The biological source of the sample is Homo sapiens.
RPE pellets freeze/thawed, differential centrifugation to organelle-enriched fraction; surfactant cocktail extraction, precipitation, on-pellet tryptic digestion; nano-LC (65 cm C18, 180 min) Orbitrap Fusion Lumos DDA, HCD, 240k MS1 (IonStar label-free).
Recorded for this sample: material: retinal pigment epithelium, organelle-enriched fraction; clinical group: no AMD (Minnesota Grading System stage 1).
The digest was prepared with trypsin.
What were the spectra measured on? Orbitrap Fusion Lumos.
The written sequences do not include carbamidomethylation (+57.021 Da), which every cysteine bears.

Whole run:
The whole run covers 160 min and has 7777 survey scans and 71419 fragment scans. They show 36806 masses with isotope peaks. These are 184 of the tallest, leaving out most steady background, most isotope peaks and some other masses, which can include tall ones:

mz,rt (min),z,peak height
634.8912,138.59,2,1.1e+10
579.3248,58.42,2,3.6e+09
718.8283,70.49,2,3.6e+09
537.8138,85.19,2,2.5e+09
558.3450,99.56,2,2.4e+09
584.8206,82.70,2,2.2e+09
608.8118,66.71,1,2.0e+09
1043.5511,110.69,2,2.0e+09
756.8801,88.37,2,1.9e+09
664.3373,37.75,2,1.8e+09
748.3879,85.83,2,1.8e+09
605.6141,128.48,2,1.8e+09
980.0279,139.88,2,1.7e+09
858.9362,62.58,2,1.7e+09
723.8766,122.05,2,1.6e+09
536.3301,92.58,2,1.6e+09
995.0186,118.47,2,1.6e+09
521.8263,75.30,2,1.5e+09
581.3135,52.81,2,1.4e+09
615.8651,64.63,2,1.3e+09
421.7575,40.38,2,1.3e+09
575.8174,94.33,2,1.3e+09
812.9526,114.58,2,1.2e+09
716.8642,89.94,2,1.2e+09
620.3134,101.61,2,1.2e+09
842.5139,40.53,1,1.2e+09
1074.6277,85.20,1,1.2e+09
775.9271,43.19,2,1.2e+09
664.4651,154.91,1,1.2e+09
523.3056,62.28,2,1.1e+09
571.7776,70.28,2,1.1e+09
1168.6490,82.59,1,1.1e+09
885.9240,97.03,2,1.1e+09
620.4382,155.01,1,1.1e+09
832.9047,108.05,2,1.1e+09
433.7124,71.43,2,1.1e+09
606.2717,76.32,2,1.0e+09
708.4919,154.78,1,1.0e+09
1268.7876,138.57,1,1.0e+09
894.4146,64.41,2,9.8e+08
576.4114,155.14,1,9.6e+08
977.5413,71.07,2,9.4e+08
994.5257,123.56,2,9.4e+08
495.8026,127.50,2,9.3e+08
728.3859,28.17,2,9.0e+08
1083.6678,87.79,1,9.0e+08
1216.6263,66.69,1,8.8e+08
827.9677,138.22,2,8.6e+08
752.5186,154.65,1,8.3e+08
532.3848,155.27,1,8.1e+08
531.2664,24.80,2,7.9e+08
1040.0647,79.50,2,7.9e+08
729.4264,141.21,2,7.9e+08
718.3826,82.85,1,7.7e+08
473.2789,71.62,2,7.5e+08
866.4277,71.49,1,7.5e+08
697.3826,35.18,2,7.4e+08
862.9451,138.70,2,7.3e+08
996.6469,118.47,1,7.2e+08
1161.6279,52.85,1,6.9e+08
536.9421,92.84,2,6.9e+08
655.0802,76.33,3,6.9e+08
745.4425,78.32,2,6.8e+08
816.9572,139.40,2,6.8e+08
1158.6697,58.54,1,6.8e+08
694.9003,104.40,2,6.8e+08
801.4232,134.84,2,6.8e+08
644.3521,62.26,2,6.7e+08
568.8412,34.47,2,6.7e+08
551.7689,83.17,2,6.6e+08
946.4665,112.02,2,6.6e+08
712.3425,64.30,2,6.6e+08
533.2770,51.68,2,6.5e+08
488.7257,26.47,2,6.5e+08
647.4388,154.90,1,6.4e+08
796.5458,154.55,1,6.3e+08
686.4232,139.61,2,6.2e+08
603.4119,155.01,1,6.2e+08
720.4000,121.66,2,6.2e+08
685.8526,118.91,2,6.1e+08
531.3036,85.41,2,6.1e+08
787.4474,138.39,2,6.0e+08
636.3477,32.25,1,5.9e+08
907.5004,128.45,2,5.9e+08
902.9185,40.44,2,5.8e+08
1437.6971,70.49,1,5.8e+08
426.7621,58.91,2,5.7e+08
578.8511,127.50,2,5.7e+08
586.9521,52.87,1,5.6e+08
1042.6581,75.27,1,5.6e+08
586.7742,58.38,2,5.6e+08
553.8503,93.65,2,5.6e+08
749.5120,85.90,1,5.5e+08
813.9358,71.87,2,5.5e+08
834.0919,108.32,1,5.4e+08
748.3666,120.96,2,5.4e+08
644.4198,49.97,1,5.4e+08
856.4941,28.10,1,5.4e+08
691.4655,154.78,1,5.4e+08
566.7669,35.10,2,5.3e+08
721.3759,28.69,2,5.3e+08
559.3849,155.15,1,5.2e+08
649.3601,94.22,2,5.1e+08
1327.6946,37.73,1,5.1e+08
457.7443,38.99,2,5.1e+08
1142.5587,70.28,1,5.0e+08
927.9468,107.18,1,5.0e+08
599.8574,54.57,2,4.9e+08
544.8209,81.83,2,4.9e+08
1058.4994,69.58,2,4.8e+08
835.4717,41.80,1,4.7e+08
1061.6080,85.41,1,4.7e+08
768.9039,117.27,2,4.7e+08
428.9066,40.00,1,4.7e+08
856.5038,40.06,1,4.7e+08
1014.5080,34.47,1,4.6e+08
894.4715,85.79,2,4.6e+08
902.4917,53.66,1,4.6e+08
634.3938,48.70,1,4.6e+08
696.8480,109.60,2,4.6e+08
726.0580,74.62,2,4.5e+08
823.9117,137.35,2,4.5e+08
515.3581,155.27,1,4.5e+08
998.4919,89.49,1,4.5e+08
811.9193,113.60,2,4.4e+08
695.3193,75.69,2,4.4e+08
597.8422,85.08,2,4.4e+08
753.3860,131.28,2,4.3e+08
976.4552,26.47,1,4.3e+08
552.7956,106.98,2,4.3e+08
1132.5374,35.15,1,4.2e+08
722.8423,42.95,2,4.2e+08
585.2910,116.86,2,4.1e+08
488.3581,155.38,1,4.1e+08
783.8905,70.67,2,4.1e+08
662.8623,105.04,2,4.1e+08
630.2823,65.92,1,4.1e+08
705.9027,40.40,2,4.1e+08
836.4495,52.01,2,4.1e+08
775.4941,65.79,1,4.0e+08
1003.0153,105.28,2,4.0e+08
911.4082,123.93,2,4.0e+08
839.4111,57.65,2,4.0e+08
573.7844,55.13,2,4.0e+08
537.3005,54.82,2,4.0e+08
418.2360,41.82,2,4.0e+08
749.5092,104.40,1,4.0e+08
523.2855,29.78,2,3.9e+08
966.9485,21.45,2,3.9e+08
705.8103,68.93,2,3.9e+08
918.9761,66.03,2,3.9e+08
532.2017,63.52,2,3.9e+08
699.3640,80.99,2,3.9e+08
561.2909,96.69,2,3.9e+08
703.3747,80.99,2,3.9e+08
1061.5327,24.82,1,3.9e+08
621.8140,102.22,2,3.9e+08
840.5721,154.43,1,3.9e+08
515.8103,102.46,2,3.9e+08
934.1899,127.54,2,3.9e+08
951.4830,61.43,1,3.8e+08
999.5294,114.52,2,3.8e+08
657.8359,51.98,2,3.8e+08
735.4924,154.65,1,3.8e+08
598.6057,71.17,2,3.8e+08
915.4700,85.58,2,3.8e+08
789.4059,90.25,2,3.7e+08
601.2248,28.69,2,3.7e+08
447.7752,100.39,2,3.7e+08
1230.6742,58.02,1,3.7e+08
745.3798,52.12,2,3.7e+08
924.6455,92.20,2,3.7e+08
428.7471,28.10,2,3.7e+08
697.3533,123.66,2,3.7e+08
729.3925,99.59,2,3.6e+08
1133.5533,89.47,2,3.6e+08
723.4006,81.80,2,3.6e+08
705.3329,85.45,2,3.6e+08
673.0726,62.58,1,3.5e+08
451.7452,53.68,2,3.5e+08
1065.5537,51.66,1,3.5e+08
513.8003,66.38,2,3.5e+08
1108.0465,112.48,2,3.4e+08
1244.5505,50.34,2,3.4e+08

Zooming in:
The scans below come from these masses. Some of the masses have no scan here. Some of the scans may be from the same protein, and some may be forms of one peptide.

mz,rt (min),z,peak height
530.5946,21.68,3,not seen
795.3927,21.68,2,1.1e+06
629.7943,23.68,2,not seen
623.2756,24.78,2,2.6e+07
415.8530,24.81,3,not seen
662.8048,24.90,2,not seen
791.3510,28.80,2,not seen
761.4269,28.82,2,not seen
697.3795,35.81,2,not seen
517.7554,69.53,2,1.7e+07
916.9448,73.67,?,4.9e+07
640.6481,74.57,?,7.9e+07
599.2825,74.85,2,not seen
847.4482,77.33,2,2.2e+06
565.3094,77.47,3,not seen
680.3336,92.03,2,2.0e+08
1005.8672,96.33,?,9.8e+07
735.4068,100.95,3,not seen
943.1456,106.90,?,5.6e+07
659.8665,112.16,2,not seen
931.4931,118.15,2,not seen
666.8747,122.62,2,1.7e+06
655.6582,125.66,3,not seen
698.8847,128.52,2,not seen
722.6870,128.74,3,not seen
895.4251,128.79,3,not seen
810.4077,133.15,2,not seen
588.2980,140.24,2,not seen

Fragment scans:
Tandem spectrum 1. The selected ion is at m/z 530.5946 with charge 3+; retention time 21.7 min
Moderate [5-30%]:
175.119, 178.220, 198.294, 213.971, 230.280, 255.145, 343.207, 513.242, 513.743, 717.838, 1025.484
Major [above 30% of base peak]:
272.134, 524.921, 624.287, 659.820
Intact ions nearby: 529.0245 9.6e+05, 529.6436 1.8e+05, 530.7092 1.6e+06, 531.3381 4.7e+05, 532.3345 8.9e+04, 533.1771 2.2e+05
Annotated peaks: 175.119: y1+ +R, 343.207: y3+ +AP, 1025.484: y9+, 513.242: y9++, 272.134: b2+ +RD, 624.287: b10++, 255.145: y2-NH3+, 524.921: p-NH3+++, 513.743: y9++ 13C
ID: RDHRPPCAQEAPR, 90%
Protein: Sequestosome-1 (SQSTM1, Q13501)

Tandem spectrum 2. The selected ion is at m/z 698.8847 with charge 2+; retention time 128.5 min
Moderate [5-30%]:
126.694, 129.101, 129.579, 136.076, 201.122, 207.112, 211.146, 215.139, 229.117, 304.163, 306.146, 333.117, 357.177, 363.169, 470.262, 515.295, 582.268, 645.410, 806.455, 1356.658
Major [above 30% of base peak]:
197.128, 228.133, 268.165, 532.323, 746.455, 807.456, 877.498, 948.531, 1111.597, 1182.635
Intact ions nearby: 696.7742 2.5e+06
Annotated peaks: 532.323: y4+, 645.410: y5+ +I, 746.455: y6+ +T, 877.498: y7+ +M, 948.531: y8+ +A, 1111.597: y9+ +Y, 1182.635: y10+ +A, 215.139: b2+ +LT, 515.295: y4-NH3+, 197.128: b2-H2O+, 268.165: b3-H2O+, 211.146: internal IP, 306.146: internal AYA, 136.076: imm Y
ID: LTAYAMTIPFVR(me), 85% / another sequence or form, 15%
Protein: Trifunctional enzyme subunit alpha, mitochondrial (HADHA, P40939)

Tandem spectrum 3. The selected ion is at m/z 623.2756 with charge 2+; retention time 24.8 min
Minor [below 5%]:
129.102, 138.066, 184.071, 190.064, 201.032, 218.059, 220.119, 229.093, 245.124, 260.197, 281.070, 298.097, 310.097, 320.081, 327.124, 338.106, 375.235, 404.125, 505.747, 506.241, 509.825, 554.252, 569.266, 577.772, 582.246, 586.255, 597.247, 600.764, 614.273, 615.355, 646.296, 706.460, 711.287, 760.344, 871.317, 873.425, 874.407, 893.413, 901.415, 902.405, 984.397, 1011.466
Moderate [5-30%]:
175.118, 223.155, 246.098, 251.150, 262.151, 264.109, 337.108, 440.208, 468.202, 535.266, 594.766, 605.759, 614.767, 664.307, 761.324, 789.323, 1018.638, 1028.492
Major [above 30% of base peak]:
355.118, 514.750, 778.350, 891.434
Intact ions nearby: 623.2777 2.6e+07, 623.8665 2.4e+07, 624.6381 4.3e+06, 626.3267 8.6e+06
Annotated peaks: 175.118: y1+ +R, 262.151: y2+ +S, 375.235: y3+ +L, 535.266: y4+ +C, 664.307: y5+ +E, 778.350: y6+ +N, 891.434: y7+ +I, 1028.492: y8+ +H, 514.750: y8++, 594.766: y9++ +C, 218.059: b2+ +GC, 355.118: b3+ +H, 468.202: b4+ +I, 582.246: b5+ +N, 711.287: b6+ +E, 871.317: b7+ +C, 984.397: b8+ +L, 245.124: y2-NH3+, 646.296: y5-H2O+, 760.344: y6-H2O+, 761.324: y6-NH3+, 873.425: y7-H2O+, 874.407: y7-NH3+, 1011.466: y8-NH3+, 505.747: y8-H2O++, 506.241: y8-NH3++, 586.255: y9-NH3++, 337.108: b3-H2O+, 190.064: a2+, 327.124: a3+, 440.208: a4+, 554.252: a5+, 614.273: p-H2O++, 614.767: p-NH3++, 223.155: internal HI-CO, 251.150: internal HI, 298.097: internal CH, 404.125: internal NEC
ID: GCHINECLSR, 99%
Protein: Prolow-density lipoprotein receptor-related protein 1 (LRP1, Q07954)

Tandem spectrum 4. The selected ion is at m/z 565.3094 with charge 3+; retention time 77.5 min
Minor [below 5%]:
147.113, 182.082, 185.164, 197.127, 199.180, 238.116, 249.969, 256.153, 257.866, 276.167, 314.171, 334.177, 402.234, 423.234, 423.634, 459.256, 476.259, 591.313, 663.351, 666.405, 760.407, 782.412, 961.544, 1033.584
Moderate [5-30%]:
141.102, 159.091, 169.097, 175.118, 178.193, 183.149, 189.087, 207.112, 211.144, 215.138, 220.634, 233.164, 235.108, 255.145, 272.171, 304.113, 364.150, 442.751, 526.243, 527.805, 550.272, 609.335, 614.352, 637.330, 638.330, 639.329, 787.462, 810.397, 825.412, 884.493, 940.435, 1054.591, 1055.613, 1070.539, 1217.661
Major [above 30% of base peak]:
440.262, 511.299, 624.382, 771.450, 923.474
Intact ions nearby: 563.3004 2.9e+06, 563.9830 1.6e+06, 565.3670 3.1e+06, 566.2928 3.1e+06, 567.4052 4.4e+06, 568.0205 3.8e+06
Annotated peaks: 175.118: y1+ +R, 272.171: y2+ +P, 440.262: y4+ +PA, 220.634: y4++, 511.299: y5+ +A, 256.153: y5++, 624.382: y6+ +L, 771.450: y7+ +F, 1055.613: y10+ +NGL, 639.329: b6+, 810.397: b8+ +NG, 923.474: b9+ +L, 1070.539: b10+ +F, 760.407: b15++, 255.145: y2-NH3+, 423.234: y4-NH3+, 141.102: internal AP-CO, 169.097: internal AP, 476.259: internal PHAAV
ID: YPHAAVNGLFLAPAPR, 99%
Protein: ER membrane protein complex subunit 9 (EMC9, Q9Y3B6)

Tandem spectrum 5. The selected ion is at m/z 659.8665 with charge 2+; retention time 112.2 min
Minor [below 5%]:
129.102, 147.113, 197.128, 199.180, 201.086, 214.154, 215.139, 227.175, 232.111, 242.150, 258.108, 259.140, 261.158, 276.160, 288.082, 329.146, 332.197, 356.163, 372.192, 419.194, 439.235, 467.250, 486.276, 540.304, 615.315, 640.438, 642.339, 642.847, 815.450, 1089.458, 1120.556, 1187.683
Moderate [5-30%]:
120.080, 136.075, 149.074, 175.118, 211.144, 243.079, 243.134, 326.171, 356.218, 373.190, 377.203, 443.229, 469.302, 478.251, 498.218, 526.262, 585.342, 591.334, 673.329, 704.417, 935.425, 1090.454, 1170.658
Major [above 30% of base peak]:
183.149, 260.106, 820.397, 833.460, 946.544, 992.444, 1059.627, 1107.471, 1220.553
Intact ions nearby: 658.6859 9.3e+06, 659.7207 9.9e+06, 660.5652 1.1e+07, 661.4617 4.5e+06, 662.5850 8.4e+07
Annotated peaks: 147.113: y1+ +K, 377.203: y3+ +TE, 478.251: y4+ +T, 591.334: y5+ +I, 704.417: y6+ +I, 833.460: y7+ +E, 946.544: y8+ +L, 1059.627: y9+ +L, 1187.683: y10+ +Q, 260.106: b2+ +MQ, 373.190: b3+ +L, 486.276: b4+ +L, 615.315: b5+ +E, 129.102: y1-H2O+, 815.450: y7-H2O+, 1170.658: y10-NH3+, 585.342: y10-H2O++, 243.079: b2-NH3+, 356.163: b3-NH3+, 232.111: a2+, 356.218: internal LLE, 469.302: internal LLEI
ID: MQLLEIITTEK, 99%
Protein: Trifunctional enzyme subunit alpha, mitochondrial (HADHA, P40939)

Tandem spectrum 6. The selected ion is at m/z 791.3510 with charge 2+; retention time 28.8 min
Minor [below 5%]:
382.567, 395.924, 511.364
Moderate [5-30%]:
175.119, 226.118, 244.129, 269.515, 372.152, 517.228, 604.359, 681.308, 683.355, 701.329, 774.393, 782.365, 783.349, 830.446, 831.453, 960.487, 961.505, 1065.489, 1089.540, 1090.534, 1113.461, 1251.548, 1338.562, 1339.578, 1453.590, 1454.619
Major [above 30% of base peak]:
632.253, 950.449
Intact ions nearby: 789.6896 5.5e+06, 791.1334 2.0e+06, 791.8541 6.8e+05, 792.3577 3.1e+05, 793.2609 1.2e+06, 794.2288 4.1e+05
Annotated peaks: 175.119: y1+ +R, 681.308: y5+, 782.365: y6+ +T, 950.449: y8+ +PA, 1065.489: y9+ +D, 1251.548: y11+ +GE, 1338.562: y12+ +S, 1453.590: y13+ +D, 244.129: b2+ +KD, 517.228: b5+ +SGE, 632.253: b6+ +D, 226.118: b2-H2O+
ID: KDSGEDPATCAFQR, 99%
Protein: Secreted phosphoprotein 24 (SPP2, Q13103)

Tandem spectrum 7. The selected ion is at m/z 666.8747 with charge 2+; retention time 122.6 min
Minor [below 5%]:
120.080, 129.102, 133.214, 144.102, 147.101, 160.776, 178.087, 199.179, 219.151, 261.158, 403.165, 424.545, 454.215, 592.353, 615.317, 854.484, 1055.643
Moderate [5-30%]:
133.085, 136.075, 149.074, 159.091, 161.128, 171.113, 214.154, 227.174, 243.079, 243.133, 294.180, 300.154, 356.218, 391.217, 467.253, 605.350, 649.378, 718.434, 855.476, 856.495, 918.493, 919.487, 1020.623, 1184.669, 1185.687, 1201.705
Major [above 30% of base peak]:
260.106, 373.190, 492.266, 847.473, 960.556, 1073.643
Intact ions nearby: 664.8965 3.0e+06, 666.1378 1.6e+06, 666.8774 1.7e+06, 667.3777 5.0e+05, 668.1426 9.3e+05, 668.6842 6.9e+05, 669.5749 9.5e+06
Annotated peaks: 391.217: y3+ +TE(me)K, 492.266: y4+ +T, 605.350: y5+ +I, 718.434: y6+ +I, 847.473: y7+ +E, 960.556: y8+ +L, 1073.643: y9+ +L, 1201.705: y10+ +Q, 260.106: b2+ +MQ, 373.190: b3+ +L, 615.317: b5+ +LE, 129.102: y1-H2O+, 1184.669: y10-NH3+, 592.353: y10-H2O++, 243.079: b2-NH3+, 199.179: internal LL-CO, 227.174: internal LL, 243.133: internal LE, 356.218: internal LLE
ID: MQLLEIITTE(me)K, 45% / MQLLEIITTEK(me), 40%
The site of the modification is ambiguous.
Protein: Trifunctional enzyme subunit alpha, mitochondrial (HADHA, P40939)

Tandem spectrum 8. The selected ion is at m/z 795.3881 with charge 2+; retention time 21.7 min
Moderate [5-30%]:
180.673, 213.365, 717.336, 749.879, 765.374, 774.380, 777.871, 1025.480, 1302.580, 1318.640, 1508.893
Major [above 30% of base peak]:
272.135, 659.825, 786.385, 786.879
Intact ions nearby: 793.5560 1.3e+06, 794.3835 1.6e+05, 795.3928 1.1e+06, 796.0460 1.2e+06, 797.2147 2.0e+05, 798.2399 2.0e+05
Annotated peaks: 1025.480: y9+, 1318.640: y11+ +HR, 659.825: y11++, 717.336: y12++ +D, 272.135: b2+ +RD, 786.385: p-H2O++, 786.879: p-NH3++
ID: RDHRPPCAQEAPR, 90%
Protein: Sequestosome-1 (SQSTM1, Q13501)

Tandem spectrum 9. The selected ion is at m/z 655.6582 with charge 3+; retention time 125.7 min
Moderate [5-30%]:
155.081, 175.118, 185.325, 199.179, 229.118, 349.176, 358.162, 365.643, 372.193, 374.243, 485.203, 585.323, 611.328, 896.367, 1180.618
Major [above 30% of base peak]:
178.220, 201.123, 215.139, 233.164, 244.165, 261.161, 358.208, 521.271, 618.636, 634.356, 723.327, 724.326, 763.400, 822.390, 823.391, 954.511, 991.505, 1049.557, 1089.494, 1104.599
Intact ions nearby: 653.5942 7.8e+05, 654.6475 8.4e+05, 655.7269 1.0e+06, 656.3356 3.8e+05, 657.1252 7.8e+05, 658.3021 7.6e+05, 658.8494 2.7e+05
Annotated peaks: 244.165: y2+ +PK, 358.208: y3+ +N, 521.271: y4+ +Y, 634.356: y5+ +L, 763.400: y6+ +E, 991.505: y8+ +DL, 1104.599: y9+ +L, 1089.494: b10+, 358.162: internal DLE
ID: NGDTCVTLLDLELYNPK, 99%
Protein: Prolow-density lipoprotein receptor-related protein 1 (LRP1, Q07954)

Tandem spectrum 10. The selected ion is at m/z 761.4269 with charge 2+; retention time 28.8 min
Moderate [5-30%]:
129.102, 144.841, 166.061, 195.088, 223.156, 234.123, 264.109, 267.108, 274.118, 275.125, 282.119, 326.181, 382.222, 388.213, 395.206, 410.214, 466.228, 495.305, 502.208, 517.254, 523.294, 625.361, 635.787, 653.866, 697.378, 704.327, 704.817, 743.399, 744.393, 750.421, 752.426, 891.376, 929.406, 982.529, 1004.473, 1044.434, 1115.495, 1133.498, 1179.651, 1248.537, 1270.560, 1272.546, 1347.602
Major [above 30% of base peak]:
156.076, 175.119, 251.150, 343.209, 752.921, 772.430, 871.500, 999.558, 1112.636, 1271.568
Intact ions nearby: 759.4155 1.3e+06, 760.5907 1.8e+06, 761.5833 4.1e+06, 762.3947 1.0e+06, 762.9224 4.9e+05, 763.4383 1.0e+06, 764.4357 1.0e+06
Annotated peaks: 175.119: y1+ +R, 343.209: y3+ +PA, 772.430: y7+, 871.500: y8+ +V, 999.558: y9+ +Q, 1112.636: y10+ +L, 625.361: y11++ +H, 653.866: y12++ +G, 697.378: y13++ +S, 410.214: b4+, 523.294: b5+ +L, 750.421: b7+ +QV, 1179.651: b11+, 326.181: y3-NH3+, 982.529: y9-NH3+, 382.222: a4+, 495.305: a5+, 752.426: p-H2O++, 752.921: p-NH3++, 195.088: internal GH, 223.156: internal HL-CO, 251.150: internal HL, 264.109: internal SGH-H2O, 282.119: internal SGH, 395.206: internal SGHL
ID: KSGHLQVNTTLPAR, 99%
Protein: RPE-retinal G protein-coupled receptor (RGR, P47804)

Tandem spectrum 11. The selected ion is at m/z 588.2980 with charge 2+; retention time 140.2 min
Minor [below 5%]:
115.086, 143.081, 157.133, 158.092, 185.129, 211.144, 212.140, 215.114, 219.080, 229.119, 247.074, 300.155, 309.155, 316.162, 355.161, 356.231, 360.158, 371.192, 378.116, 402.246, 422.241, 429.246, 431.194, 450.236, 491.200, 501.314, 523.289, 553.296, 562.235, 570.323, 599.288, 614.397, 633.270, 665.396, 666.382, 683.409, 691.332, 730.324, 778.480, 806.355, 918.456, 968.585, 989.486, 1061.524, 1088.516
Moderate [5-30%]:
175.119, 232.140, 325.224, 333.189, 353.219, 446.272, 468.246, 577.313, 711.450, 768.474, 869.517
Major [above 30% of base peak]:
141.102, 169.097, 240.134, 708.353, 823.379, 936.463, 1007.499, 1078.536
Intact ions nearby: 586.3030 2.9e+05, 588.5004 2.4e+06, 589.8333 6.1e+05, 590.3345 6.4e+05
Annotated peaks: 175.119: y1+ +R, 232.140: y2+ +G, 333.189: y3+ +T, 446.272: y4+ +L, 577.313: y5+ +M, 708.353: y6+ +M, 823.379: y7+ +D, 936.463: y8+ +L, 1007.499: y9+ +A, 1078.536: y10+ +A, 169.097: b2+ +PA, 240.134: b3+ +A, 353.219: b4+ +L, 468.246: b5+ +D, 599.288: b6+ +M, 730.324: b7+ +M, 158.092: y1-NH3+, 215.114: y2-NH3+, 316.162: y3-NH3+, 429.246: y4-NH3+, 691.332: y6-NH3+, 806.355: y7-NH3+, 918.456: y8-H2O+, 989.486: y9-H2O+, 450.236: b5-H2O+, 141.102: a2+, 212.140: a3+, 325.224: a4+, 115.086: internal AA-CO, 143.081: internal AA, 157.133: internal AL-CO, 185.129: internal AL, 219.080: internal DM-CO, 229.119: internal LD, 247.074: internal DM, 300.155: internal ALD, 360.158: internal LDM, 371.192: internal AALD, 378.116: internal DMM, 431.194: internal ALDM, 491.200: internal LDMM
ID: PAALDMMLTGR, 99%
Protein: Trifunctional enzyme subunit alpha, mitochondrial (HADHA, P40939)

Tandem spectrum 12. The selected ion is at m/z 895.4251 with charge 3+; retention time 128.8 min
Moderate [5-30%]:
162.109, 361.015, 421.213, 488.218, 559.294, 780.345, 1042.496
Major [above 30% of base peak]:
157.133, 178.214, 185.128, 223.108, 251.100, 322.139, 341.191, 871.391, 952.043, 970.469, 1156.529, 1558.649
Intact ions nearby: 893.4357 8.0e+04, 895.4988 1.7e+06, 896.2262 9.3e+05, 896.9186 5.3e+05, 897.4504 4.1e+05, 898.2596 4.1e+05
Annotated peaks: none
ID: unidentified

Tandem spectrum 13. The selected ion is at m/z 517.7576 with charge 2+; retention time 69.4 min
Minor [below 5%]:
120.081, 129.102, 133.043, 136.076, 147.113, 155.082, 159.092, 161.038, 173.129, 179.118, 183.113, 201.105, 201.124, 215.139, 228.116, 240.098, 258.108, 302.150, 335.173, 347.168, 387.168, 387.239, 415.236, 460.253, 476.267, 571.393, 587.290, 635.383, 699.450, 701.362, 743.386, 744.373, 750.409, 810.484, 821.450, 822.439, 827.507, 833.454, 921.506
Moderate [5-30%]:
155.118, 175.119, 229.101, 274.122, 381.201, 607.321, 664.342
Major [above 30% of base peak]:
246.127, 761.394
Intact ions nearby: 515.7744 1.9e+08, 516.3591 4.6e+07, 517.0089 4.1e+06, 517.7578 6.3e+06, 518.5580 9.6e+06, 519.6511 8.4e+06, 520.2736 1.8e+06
Annotated peaks: 175.119: y1+ +R, 347.168: y3+ +GD, 460.253: y4+ +L, 607.321: y5+ +F, 664.342: y6+ +G, 761.394: y7+ +P, 381.201: y7++, 274.122: b2+ +CL, 743.386: y7-H2O+, 744.373: y7-NH3+, 133.043: a1+, 246.127: a2+, 155.082: internal PG, 302.150: internal PGF, 415.236: internal LPGF, 120.081: imm F
ID: CLPGFLGDR, 99%
Protein: Prolow-density lipoprotein receptor-related protein 1 (LRP1, Q07954)

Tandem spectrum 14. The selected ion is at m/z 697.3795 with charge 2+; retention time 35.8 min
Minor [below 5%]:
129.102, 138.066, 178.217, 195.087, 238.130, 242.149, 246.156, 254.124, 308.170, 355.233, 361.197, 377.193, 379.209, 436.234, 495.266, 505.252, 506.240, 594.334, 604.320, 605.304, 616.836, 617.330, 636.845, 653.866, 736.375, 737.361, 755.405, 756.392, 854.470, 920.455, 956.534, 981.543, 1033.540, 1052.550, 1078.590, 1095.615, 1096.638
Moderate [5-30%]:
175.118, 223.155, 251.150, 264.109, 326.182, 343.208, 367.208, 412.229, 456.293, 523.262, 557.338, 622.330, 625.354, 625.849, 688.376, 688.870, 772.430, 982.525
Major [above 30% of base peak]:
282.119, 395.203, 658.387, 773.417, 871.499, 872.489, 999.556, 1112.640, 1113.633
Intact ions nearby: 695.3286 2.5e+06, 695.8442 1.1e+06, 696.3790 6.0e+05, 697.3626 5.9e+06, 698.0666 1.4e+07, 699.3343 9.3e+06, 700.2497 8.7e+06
Against scan 10, the neutral mass is about 128.09 Da lighter. The peaks in common include scan 10's y1+, y3+, y7+, y8+, y9+, y10+, y11++ and y12++. Shifted by that mass: scan 10's b4+ to 282.119 (b3+ here), b5+ to 395.203 (b4+ here), b7+ to 622.330 (b6+ here).
Annotated peaks: 175.118: y1+ +R, 246.156: y2+ +A, 343.208: y3+ +P, 456.293: y4+ +L, 557.338: y5+ +T, 658.387: y6+ +T, 772.430: y7+ +N, 871.499: y8+ +V, 999.556: y9+ +Q, 1112.640: y10+ +L, 625.354: y11++ +H, 653.866: y12++ +G, 282.119: b3+ +SGH, 395.203: b4+ +L, 523.262: b5+ +Q, 622.330: b6+ +V, 736.375: b7+ +N, 326.182: y3-NH3+, 755.405: y7-NH3+, 854.470: y8-NH3+, 981.543: y9-H2O+, 982.525: y9-NH3+, 1095.615: y10-NH3+, 616.836: y11-NH3++, 264.109: b3-H2O+, 377.193: b4-H2O+, 505.252: b5-H2O+, 506.240: b5-NH3+, 604.320: b6-H2O+, 605.304: b6-NH3+, 920.455: b9-H2O+, 1033.540: b10-H2O+, 254.124: a3+, 367.208: a4+, 495.266: a5+, 594.334: a6+, 688.376: p-H2O++, 688.870: p-NH3++, 195.087: internal GH, 223.155: internal HL-CO, 242.149: internal LQ, 251.150: internal HL, 308.170: internal GHL, 379.209: internal HLQ
ID: SGHLQVNTTLPAR, 99%
Protein: RPE-retinal G protein-coupled receptor (RGR, P47804)

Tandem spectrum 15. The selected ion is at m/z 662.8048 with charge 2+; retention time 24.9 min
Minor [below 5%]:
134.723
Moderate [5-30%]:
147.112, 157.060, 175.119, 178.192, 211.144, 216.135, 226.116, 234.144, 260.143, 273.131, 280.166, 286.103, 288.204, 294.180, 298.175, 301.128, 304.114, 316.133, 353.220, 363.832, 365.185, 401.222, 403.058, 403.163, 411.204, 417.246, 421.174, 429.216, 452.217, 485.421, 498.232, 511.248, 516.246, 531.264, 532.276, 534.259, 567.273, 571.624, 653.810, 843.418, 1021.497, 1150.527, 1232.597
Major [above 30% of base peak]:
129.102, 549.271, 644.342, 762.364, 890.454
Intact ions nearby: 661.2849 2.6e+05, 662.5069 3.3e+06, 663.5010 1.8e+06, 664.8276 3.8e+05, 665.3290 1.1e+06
Annotated peaks: 175.119: y1+ +R, 288.204: y2+ +L, 417.246: y3+ +E, 532.276: y4+ +D, 762.364: y6+ +TE, 890.454: y7+ +K, 1021.497: y8+ +M, 511.248: y8++, 1150.527: y9+ +E, 304.114: b3+ +SSE, 157.060: b2-H2O+, 286.103: b3-H2O+, 653.810: p-H2O++
ID: SSEMKTEDELR, 99%
Protein: Methylglutaconyl-CoA hydratase, mitochondrial (AUH, Q13825)

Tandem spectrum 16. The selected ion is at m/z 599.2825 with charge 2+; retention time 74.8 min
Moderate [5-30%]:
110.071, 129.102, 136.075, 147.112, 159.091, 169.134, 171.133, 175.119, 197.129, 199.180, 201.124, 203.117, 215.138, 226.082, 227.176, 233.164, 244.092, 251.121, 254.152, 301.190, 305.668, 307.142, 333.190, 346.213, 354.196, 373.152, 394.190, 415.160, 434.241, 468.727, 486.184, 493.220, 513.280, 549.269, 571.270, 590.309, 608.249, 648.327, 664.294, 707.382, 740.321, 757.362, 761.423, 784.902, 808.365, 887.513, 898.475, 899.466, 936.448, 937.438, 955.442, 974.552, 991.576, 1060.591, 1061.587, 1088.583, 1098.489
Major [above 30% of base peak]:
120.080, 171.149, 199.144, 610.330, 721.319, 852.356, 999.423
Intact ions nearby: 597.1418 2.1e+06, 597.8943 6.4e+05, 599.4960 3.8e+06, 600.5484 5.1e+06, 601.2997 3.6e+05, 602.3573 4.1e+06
Annotated peaks: 147.112: y1+ +K, 333.190: y2+ +W, 434.241: y3+ +T, 549.269: y4+ +D, 664.294: y5+ +D, 721.319: y6+ +G, 852.356: y7+ +M, 999.423: y8+ +F, 1098.489: y9+ +V, 199.144: b2+ +VV, 346.213: b3+ +F, 129.102: y1-H2O+, 171.149: a2+, 120.080: imm F, 159.091: imm W
ID: VVFMGDDTWK, 99%
Protein: GPI ethanolamine phosphate transferase 3, catalytic subunit (PIGO, Q8TEQ8)

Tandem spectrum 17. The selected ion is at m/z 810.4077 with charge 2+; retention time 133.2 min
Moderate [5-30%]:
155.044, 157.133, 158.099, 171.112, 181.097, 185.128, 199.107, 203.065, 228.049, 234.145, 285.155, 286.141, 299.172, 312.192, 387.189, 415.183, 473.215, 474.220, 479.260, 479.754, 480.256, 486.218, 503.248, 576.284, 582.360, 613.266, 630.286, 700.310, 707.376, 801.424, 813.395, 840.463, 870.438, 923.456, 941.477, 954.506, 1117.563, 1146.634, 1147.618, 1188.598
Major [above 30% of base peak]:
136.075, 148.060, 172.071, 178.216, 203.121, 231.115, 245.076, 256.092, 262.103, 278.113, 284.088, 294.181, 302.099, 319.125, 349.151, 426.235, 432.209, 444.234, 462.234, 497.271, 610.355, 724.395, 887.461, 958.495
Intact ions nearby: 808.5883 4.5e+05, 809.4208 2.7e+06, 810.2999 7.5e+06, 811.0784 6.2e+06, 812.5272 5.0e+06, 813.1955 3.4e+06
Annotated peaks: 148.060: y1+ +E, 262.103: y2+ +N, 319.125: y3+ +G, 432.209: y4+ +L, 503.248: y5+ +A, 231.115: b2+ +MV, 840.463: b8+, 954.506: b9+ +N, 1117.563: b10+ +Y, 1188.598: b11+ +A, 245.076: y2-NH3+, 302.099: y3-NH3+, 415.183: y4-NH3+, 486.218: y5-NH3+, 203.121: a2+, 285.155: internal LGN, 294.181: internal PTI-H2O, 299.172: internal INA, 312.192: internal PTI, 349.151: internal NYA, 426.235: internal PTIN, 462.234: internal AINY, 497.271: internal PTINA, 610.355: internal PTINAI, 136.075: imm Y
ID: MVPTINAINYALGNE, 99%
Protein: RPE-retinal G protein-coupled receptor (RGR, P47804)

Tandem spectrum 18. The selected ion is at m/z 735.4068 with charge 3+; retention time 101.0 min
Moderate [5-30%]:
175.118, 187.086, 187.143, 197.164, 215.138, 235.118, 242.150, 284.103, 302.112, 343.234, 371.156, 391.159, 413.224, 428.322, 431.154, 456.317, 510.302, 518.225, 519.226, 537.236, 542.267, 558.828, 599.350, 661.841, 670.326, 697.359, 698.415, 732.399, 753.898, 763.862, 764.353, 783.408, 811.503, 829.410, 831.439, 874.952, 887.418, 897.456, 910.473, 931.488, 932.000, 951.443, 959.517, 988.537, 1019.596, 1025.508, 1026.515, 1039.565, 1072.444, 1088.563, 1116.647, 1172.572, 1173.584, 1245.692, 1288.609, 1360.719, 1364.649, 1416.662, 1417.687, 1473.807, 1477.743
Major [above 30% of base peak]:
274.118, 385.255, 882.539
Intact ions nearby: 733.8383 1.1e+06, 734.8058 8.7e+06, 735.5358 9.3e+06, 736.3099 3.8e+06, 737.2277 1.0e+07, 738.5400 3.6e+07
Annotated peaks: 175.118: y1+ +R, 385.255: y3+ +PL, 599.350: y5+ +VD, 698.415: y6+ +V, 811.503: y7+ +I, 882.539: y8+ +A, 1019.596: y9+ +H, 510.302: y9++, 1116.647: y10+ +P, 558.828: y10++, 1245.692: y11+ +E, 1360.719: y12+ +D, 1473.807: y13+ +I, 831.439: y15++ +GM, 874.952: y16++ +S, 931.488: y17++ +I, 343.234: b3+ +KTL, 456.317: b4+ +I, 959.517: b9+, 1088.563: b10+ +E, 661.841: b12++ +PH, 697.359: b13++ +A, 753.898: b14++ +I, 428.322: a4+, 187.143: internal TL-CO, 215.138: internal TL, 235.118: internal PH
ID: KTLISGMIDEPHAIVVDPLR, 99%
Protein: Prolow-density lipoprotein receptor-related protein 1 (LRP1, Q07954)

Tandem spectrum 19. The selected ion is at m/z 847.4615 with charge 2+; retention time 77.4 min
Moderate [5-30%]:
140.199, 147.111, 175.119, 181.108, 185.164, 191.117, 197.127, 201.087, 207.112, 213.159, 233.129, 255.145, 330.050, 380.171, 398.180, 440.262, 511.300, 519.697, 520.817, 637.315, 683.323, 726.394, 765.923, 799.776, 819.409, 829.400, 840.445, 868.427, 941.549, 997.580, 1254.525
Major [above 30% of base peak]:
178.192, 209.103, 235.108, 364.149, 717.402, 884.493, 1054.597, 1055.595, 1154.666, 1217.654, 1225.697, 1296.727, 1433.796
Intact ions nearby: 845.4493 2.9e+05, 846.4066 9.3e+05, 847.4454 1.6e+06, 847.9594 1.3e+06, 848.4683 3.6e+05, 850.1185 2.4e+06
Same neutral mass as scan 4, at another charge and at about the same time. Recurring here: that scan's y1+, y4+, y5+ and y10+.
Annotated peaks: 175.119: y1+ +R, 440.262: y4+ +PAP, 511.300: y5+ +A, 941.549: y9+, 1055.595: y10+ +N, 1154.666: y11+ +V, 1225.697: y12+ +A, 1296.727: y13+ +A, 1433.796: y14+ +H, 717.402: y14++, 765.923: y15++ +P, 398.180: b3+ +YPH, 255.145: y2-NH3+, 380.171: b3-H2O+, 233.129: a2+, 181.108: internal HA-CO, 209.103: internal HA
ID: YPHAAVNGLFLAPAPR, 99%
Protein: ER membrane protein complex subunit 9 (EMC9, Q9Y3B6)
Apparently also in the isolation window: YAEIYGISSAHTLLR [z=2] - 235.108: b2+, 364.149: b3+, 884.493: y8+, 997.580: y9+, 1054.597: y10+, 1217.654: y11+

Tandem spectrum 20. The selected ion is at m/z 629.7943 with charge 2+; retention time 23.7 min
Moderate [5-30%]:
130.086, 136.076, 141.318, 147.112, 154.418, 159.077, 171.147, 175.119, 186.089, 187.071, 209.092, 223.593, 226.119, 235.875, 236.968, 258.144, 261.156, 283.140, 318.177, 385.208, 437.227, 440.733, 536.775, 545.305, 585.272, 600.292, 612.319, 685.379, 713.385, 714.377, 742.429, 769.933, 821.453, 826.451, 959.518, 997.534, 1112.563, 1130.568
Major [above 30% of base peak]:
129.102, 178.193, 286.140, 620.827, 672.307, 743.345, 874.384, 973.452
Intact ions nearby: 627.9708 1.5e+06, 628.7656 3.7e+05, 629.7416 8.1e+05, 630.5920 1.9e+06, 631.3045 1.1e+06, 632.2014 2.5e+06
Annotated peaks: 175.119: y1+ +R, 585.272: y5+, 672.307: y6+ +S, 743.345: y7+ +A, 874.384: y8+ +M, 973.452: y9+ +V, 187.071: b2+ +GE, 286.140: b3+ +V, 385.208: b4+ +V, 159.077: a2+, 258.144: a3+
ID: GEVVMASSAHDR, 99%
Protein: RING finger protein 150 (RNF150, Q9ULK6)
Apparently also in the isolation window: KGNHYILNGNK [z=2] - 147.112: y1+, 261.156: y2+, 318.177: y3+, 437.227: b4+, 545.305: y5+, 600.292: b5+, 821.453: y7+

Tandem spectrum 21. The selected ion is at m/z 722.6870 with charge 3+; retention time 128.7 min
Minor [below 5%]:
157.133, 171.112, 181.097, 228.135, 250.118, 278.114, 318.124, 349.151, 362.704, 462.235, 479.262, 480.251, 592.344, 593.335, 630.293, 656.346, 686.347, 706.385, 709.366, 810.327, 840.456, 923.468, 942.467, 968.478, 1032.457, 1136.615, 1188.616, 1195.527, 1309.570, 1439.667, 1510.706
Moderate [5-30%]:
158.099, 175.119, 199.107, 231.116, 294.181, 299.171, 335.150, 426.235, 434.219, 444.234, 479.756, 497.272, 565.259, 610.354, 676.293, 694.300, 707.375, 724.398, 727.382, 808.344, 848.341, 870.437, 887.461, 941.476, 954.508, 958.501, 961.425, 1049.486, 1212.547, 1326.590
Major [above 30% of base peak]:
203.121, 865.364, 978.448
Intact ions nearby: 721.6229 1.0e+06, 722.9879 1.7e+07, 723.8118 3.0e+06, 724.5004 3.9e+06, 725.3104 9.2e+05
Relative to scan 17, this peptide measures about 546.24 Da heavier. The peaks in common include scan 17's b2+, b8+, b9+ and b11+. Shifted by that mass: that scan's y1+ to 694.300 (y5+ here), y2+ to 808.344 (y6+ here), y3+ to 865.364 (y7+ here), y4+ to 978.448 (y8+ here), y5+ to 1049.486 (y9+ here).
Annotated peaks: 175.119: y1+ +R, 335.150: y2+ +C, 434.219: y3+ +V, 565.259: y4+ +M, 694.300: y5+ +E, 808.344: y6+ +N, 865.364: y7+ +G, 978.448: y8+ +L, 1049.486: y9+ +A, 1212.547: y10+ +Y, 1326.590: y11+ +N, 1439.667: y12+ +I, 1510.706: y13+ +A, 968.478: y17++, 231.116: b2+ +MV, 656.346: b6+, 727.382: b7+ +A, 840.456: b8+ +I, 954.508: b9+ +N, 1188.616: b11+ +YA, 318.124: y2-NH3+, 676.293: y5-H2O+, 848.341: y7-NH3+, 961.425: y8-NH3+, 1032.457: y9-NH3+, 1195.527: y10-NH3+, 1309.570: y11-NH3+, 709.366: b7-H2O+, 203.121: a2+, 171.112: internal LG, 181.097: internal PT-H2O, 199.107: internal PT, 228.135: internal IN, 250.118: internal NY-CO, 278.114: internal NY, 299.171: internal INA, 349.151: internal NYA, 426.235: internal PTIN, 462.235: internal AINY, 497.272: internal PTINA, 610.354: internal PTINAI
ID: MVPTINAINYALGNEMVCR, 99%
Protein: RPE-retinal G protein-coupled receptor (RGR, P47804)

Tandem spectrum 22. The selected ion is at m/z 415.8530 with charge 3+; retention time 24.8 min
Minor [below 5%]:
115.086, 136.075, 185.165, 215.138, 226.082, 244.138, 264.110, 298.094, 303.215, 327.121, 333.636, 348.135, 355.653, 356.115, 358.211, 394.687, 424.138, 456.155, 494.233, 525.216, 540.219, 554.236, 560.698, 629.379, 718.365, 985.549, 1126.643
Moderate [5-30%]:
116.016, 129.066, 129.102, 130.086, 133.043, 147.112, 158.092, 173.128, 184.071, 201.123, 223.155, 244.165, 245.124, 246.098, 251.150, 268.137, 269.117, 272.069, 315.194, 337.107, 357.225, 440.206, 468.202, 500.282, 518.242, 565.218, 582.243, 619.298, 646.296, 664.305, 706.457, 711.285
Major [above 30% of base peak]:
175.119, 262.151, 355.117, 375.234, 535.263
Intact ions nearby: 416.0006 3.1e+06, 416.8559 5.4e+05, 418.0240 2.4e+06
Same neutral mass as scan 3, in a different charge state and at about the same time. Recurring here: scan 3's b4+, b5+, b6+, y1+, y2+, y3+, y4+ and y5+.
Annotated peaks: 175.119: y1+ +R, 262.151: y2+ +S, 375.234: y3+ +L, 535.263: y4+ +C, 268.137: y4++, 664.305: y5+ +E, 355.117: b3+ +GCH, 468.202: b4+ +I, 582.243: b5+ +N, 711.285: b6+ +E, 158.092: y1-NH3+, 244.138: y2-H2O+, 245.124: y2-NH3+, 357.225: y3-H2O+, 358.211: y3-NH3+, 518.242: y4-NH3+, 646.296: y5-H2O+, 337.107: b3-H2O+, 565.218: b5-NH3+, 327.121: a3+, 440.206: a4+, 173.128: internal LS-CO, 201.123: internal LS, 223.155: internal HI-CO, 251.150: internal HI, 298.094: internal CH, 494.233: internal HINE, 133.043: imm C(cam)
ID: GCHINECLSR, 99%
Protein: Prolow-density lipoprotein receptor-related protein 1 (LRP1, Q07954)

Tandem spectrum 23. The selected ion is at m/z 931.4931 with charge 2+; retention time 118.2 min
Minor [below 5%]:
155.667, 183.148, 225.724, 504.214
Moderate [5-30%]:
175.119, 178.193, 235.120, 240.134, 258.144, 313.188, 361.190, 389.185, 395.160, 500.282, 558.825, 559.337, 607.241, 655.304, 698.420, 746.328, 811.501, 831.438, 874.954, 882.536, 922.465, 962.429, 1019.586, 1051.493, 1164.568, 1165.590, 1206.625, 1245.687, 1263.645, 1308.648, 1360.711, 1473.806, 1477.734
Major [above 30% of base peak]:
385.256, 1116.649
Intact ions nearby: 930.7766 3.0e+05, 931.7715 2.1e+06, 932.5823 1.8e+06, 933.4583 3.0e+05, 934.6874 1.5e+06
Compared with scan 18, the neutral mass is about 342.23 Da lighter. Shared peaks include that scan's y9+, y10+, y10++, y11+, y12+, y13+, y15++ and y16++. Shifted by that mass: that scan's b10+ to 746.328 (b7+ here).
Annotated peaks: 175.119: y1+ +R, 385.256: y3+ +PL, 500.282: y4+ +D, 698.420: y6+ +VV, 811.501: y7+ +I, 882.536: y8+ +A, 1019.586: y9+ +H, 1116.649: y10+ +P, 558.825: y10++, 1245.687: y11+ +E, 1360.711: y12+ +D, 1473.806: y13+ +I, 831.438: y15++ +GM, 874.954: y16++ +S, 258.144: b3+ +ISG, 389.185: b4+ +M, 746.328: b7+ +IDE, 1051.493: b10+ +PHA, 1164.568: b11+ +I, 1263.645: b12+ +V, 1477.734: b14+ +VD, 240.134: b3-H2O+, 962.429: b9-H2O+, 361.190: a4+, 235.120: internal PH
ID: ISGMIDEPHAIVVDPLR, 99%
Protein: Prolow-density lipoprotein receptor-related protein 1 (LRP1, Q07954)

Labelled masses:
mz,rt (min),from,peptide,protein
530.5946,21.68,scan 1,RDHRPPCAQEAPR,SQSTM1
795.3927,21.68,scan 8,RDHRPPCAQEAPR,SQSTM1
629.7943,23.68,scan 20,GEVVMASSAHDR,RNF150
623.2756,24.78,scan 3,GCHINECLSR,LRP1
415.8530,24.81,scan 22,GCHINECLSR,LRP1
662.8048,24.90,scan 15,SSEMKTEDELR,AUH
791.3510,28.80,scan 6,KDSGEDPATCAFQR,SPP2
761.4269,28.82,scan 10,KSGHLQVNTTLPAR,RGR
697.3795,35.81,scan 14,SGHLQVNTTLPAR,RGR
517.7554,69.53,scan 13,CLPGFLGDR,LRP1
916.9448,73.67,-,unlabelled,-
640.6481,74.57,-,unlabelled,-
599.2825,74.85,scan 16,VVFMGDDTWK,PIGO
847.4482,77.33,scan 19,YPHAAVNGLFLAPAPR,EMC9
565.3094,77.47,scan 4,YPHAAVNGLFLAPAPR,EMC9
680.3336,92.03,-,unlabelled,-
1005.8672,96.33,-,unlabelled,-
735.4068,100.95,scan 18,KTLISGMIDEPHAIVVDPLR,LRP1
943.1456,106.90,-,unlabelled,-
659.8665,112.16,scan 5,MQLLEIITTEK,HADHA
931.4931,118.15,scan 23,ISGMIDEPHAIVVDPLR,LRP1
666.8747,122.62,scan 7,MQLLEIITTE(me)K (site uncertain),HADHA
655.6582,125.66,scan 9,NGDTCVTLLDLELYNPK,LRP1
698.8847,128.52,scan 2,LTAYAMTIPFVR(me),HADHA
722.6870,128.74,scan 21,MVPTINAINYALGNEMVCR,RGR
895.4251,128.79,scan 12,unlabelled,-
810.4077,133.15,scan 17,MVPTINAINYALGNE,RGR
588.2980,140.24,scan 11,PAALDMMLTGR,HADHA

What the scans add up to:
- Scans 2, 5, 7 and 11: 3 peptides of Trifunctional enzyme subunit alpha, mitochondrial (HADHA, P40939). These scans cover residues 195-205, 268-279 and 506-516 of its 763 residues.
- Scans 3, 9, 13, 18, 22 and 23: 5 peptides of Prolow-density lipoprotein receptor-related protein 1 (LRP1, Q07954). These scans cover residues 310-326, 2938-2947, 3993-4012 and 4294-4302 of its 4544 residues.
- Scans 10, 14, 17 and 21: 4 peptides of RPE-retinal G protein-coupled receptor (RGR, P47804). These scans cover residues 205-218 and 256-274 of its 291 residues.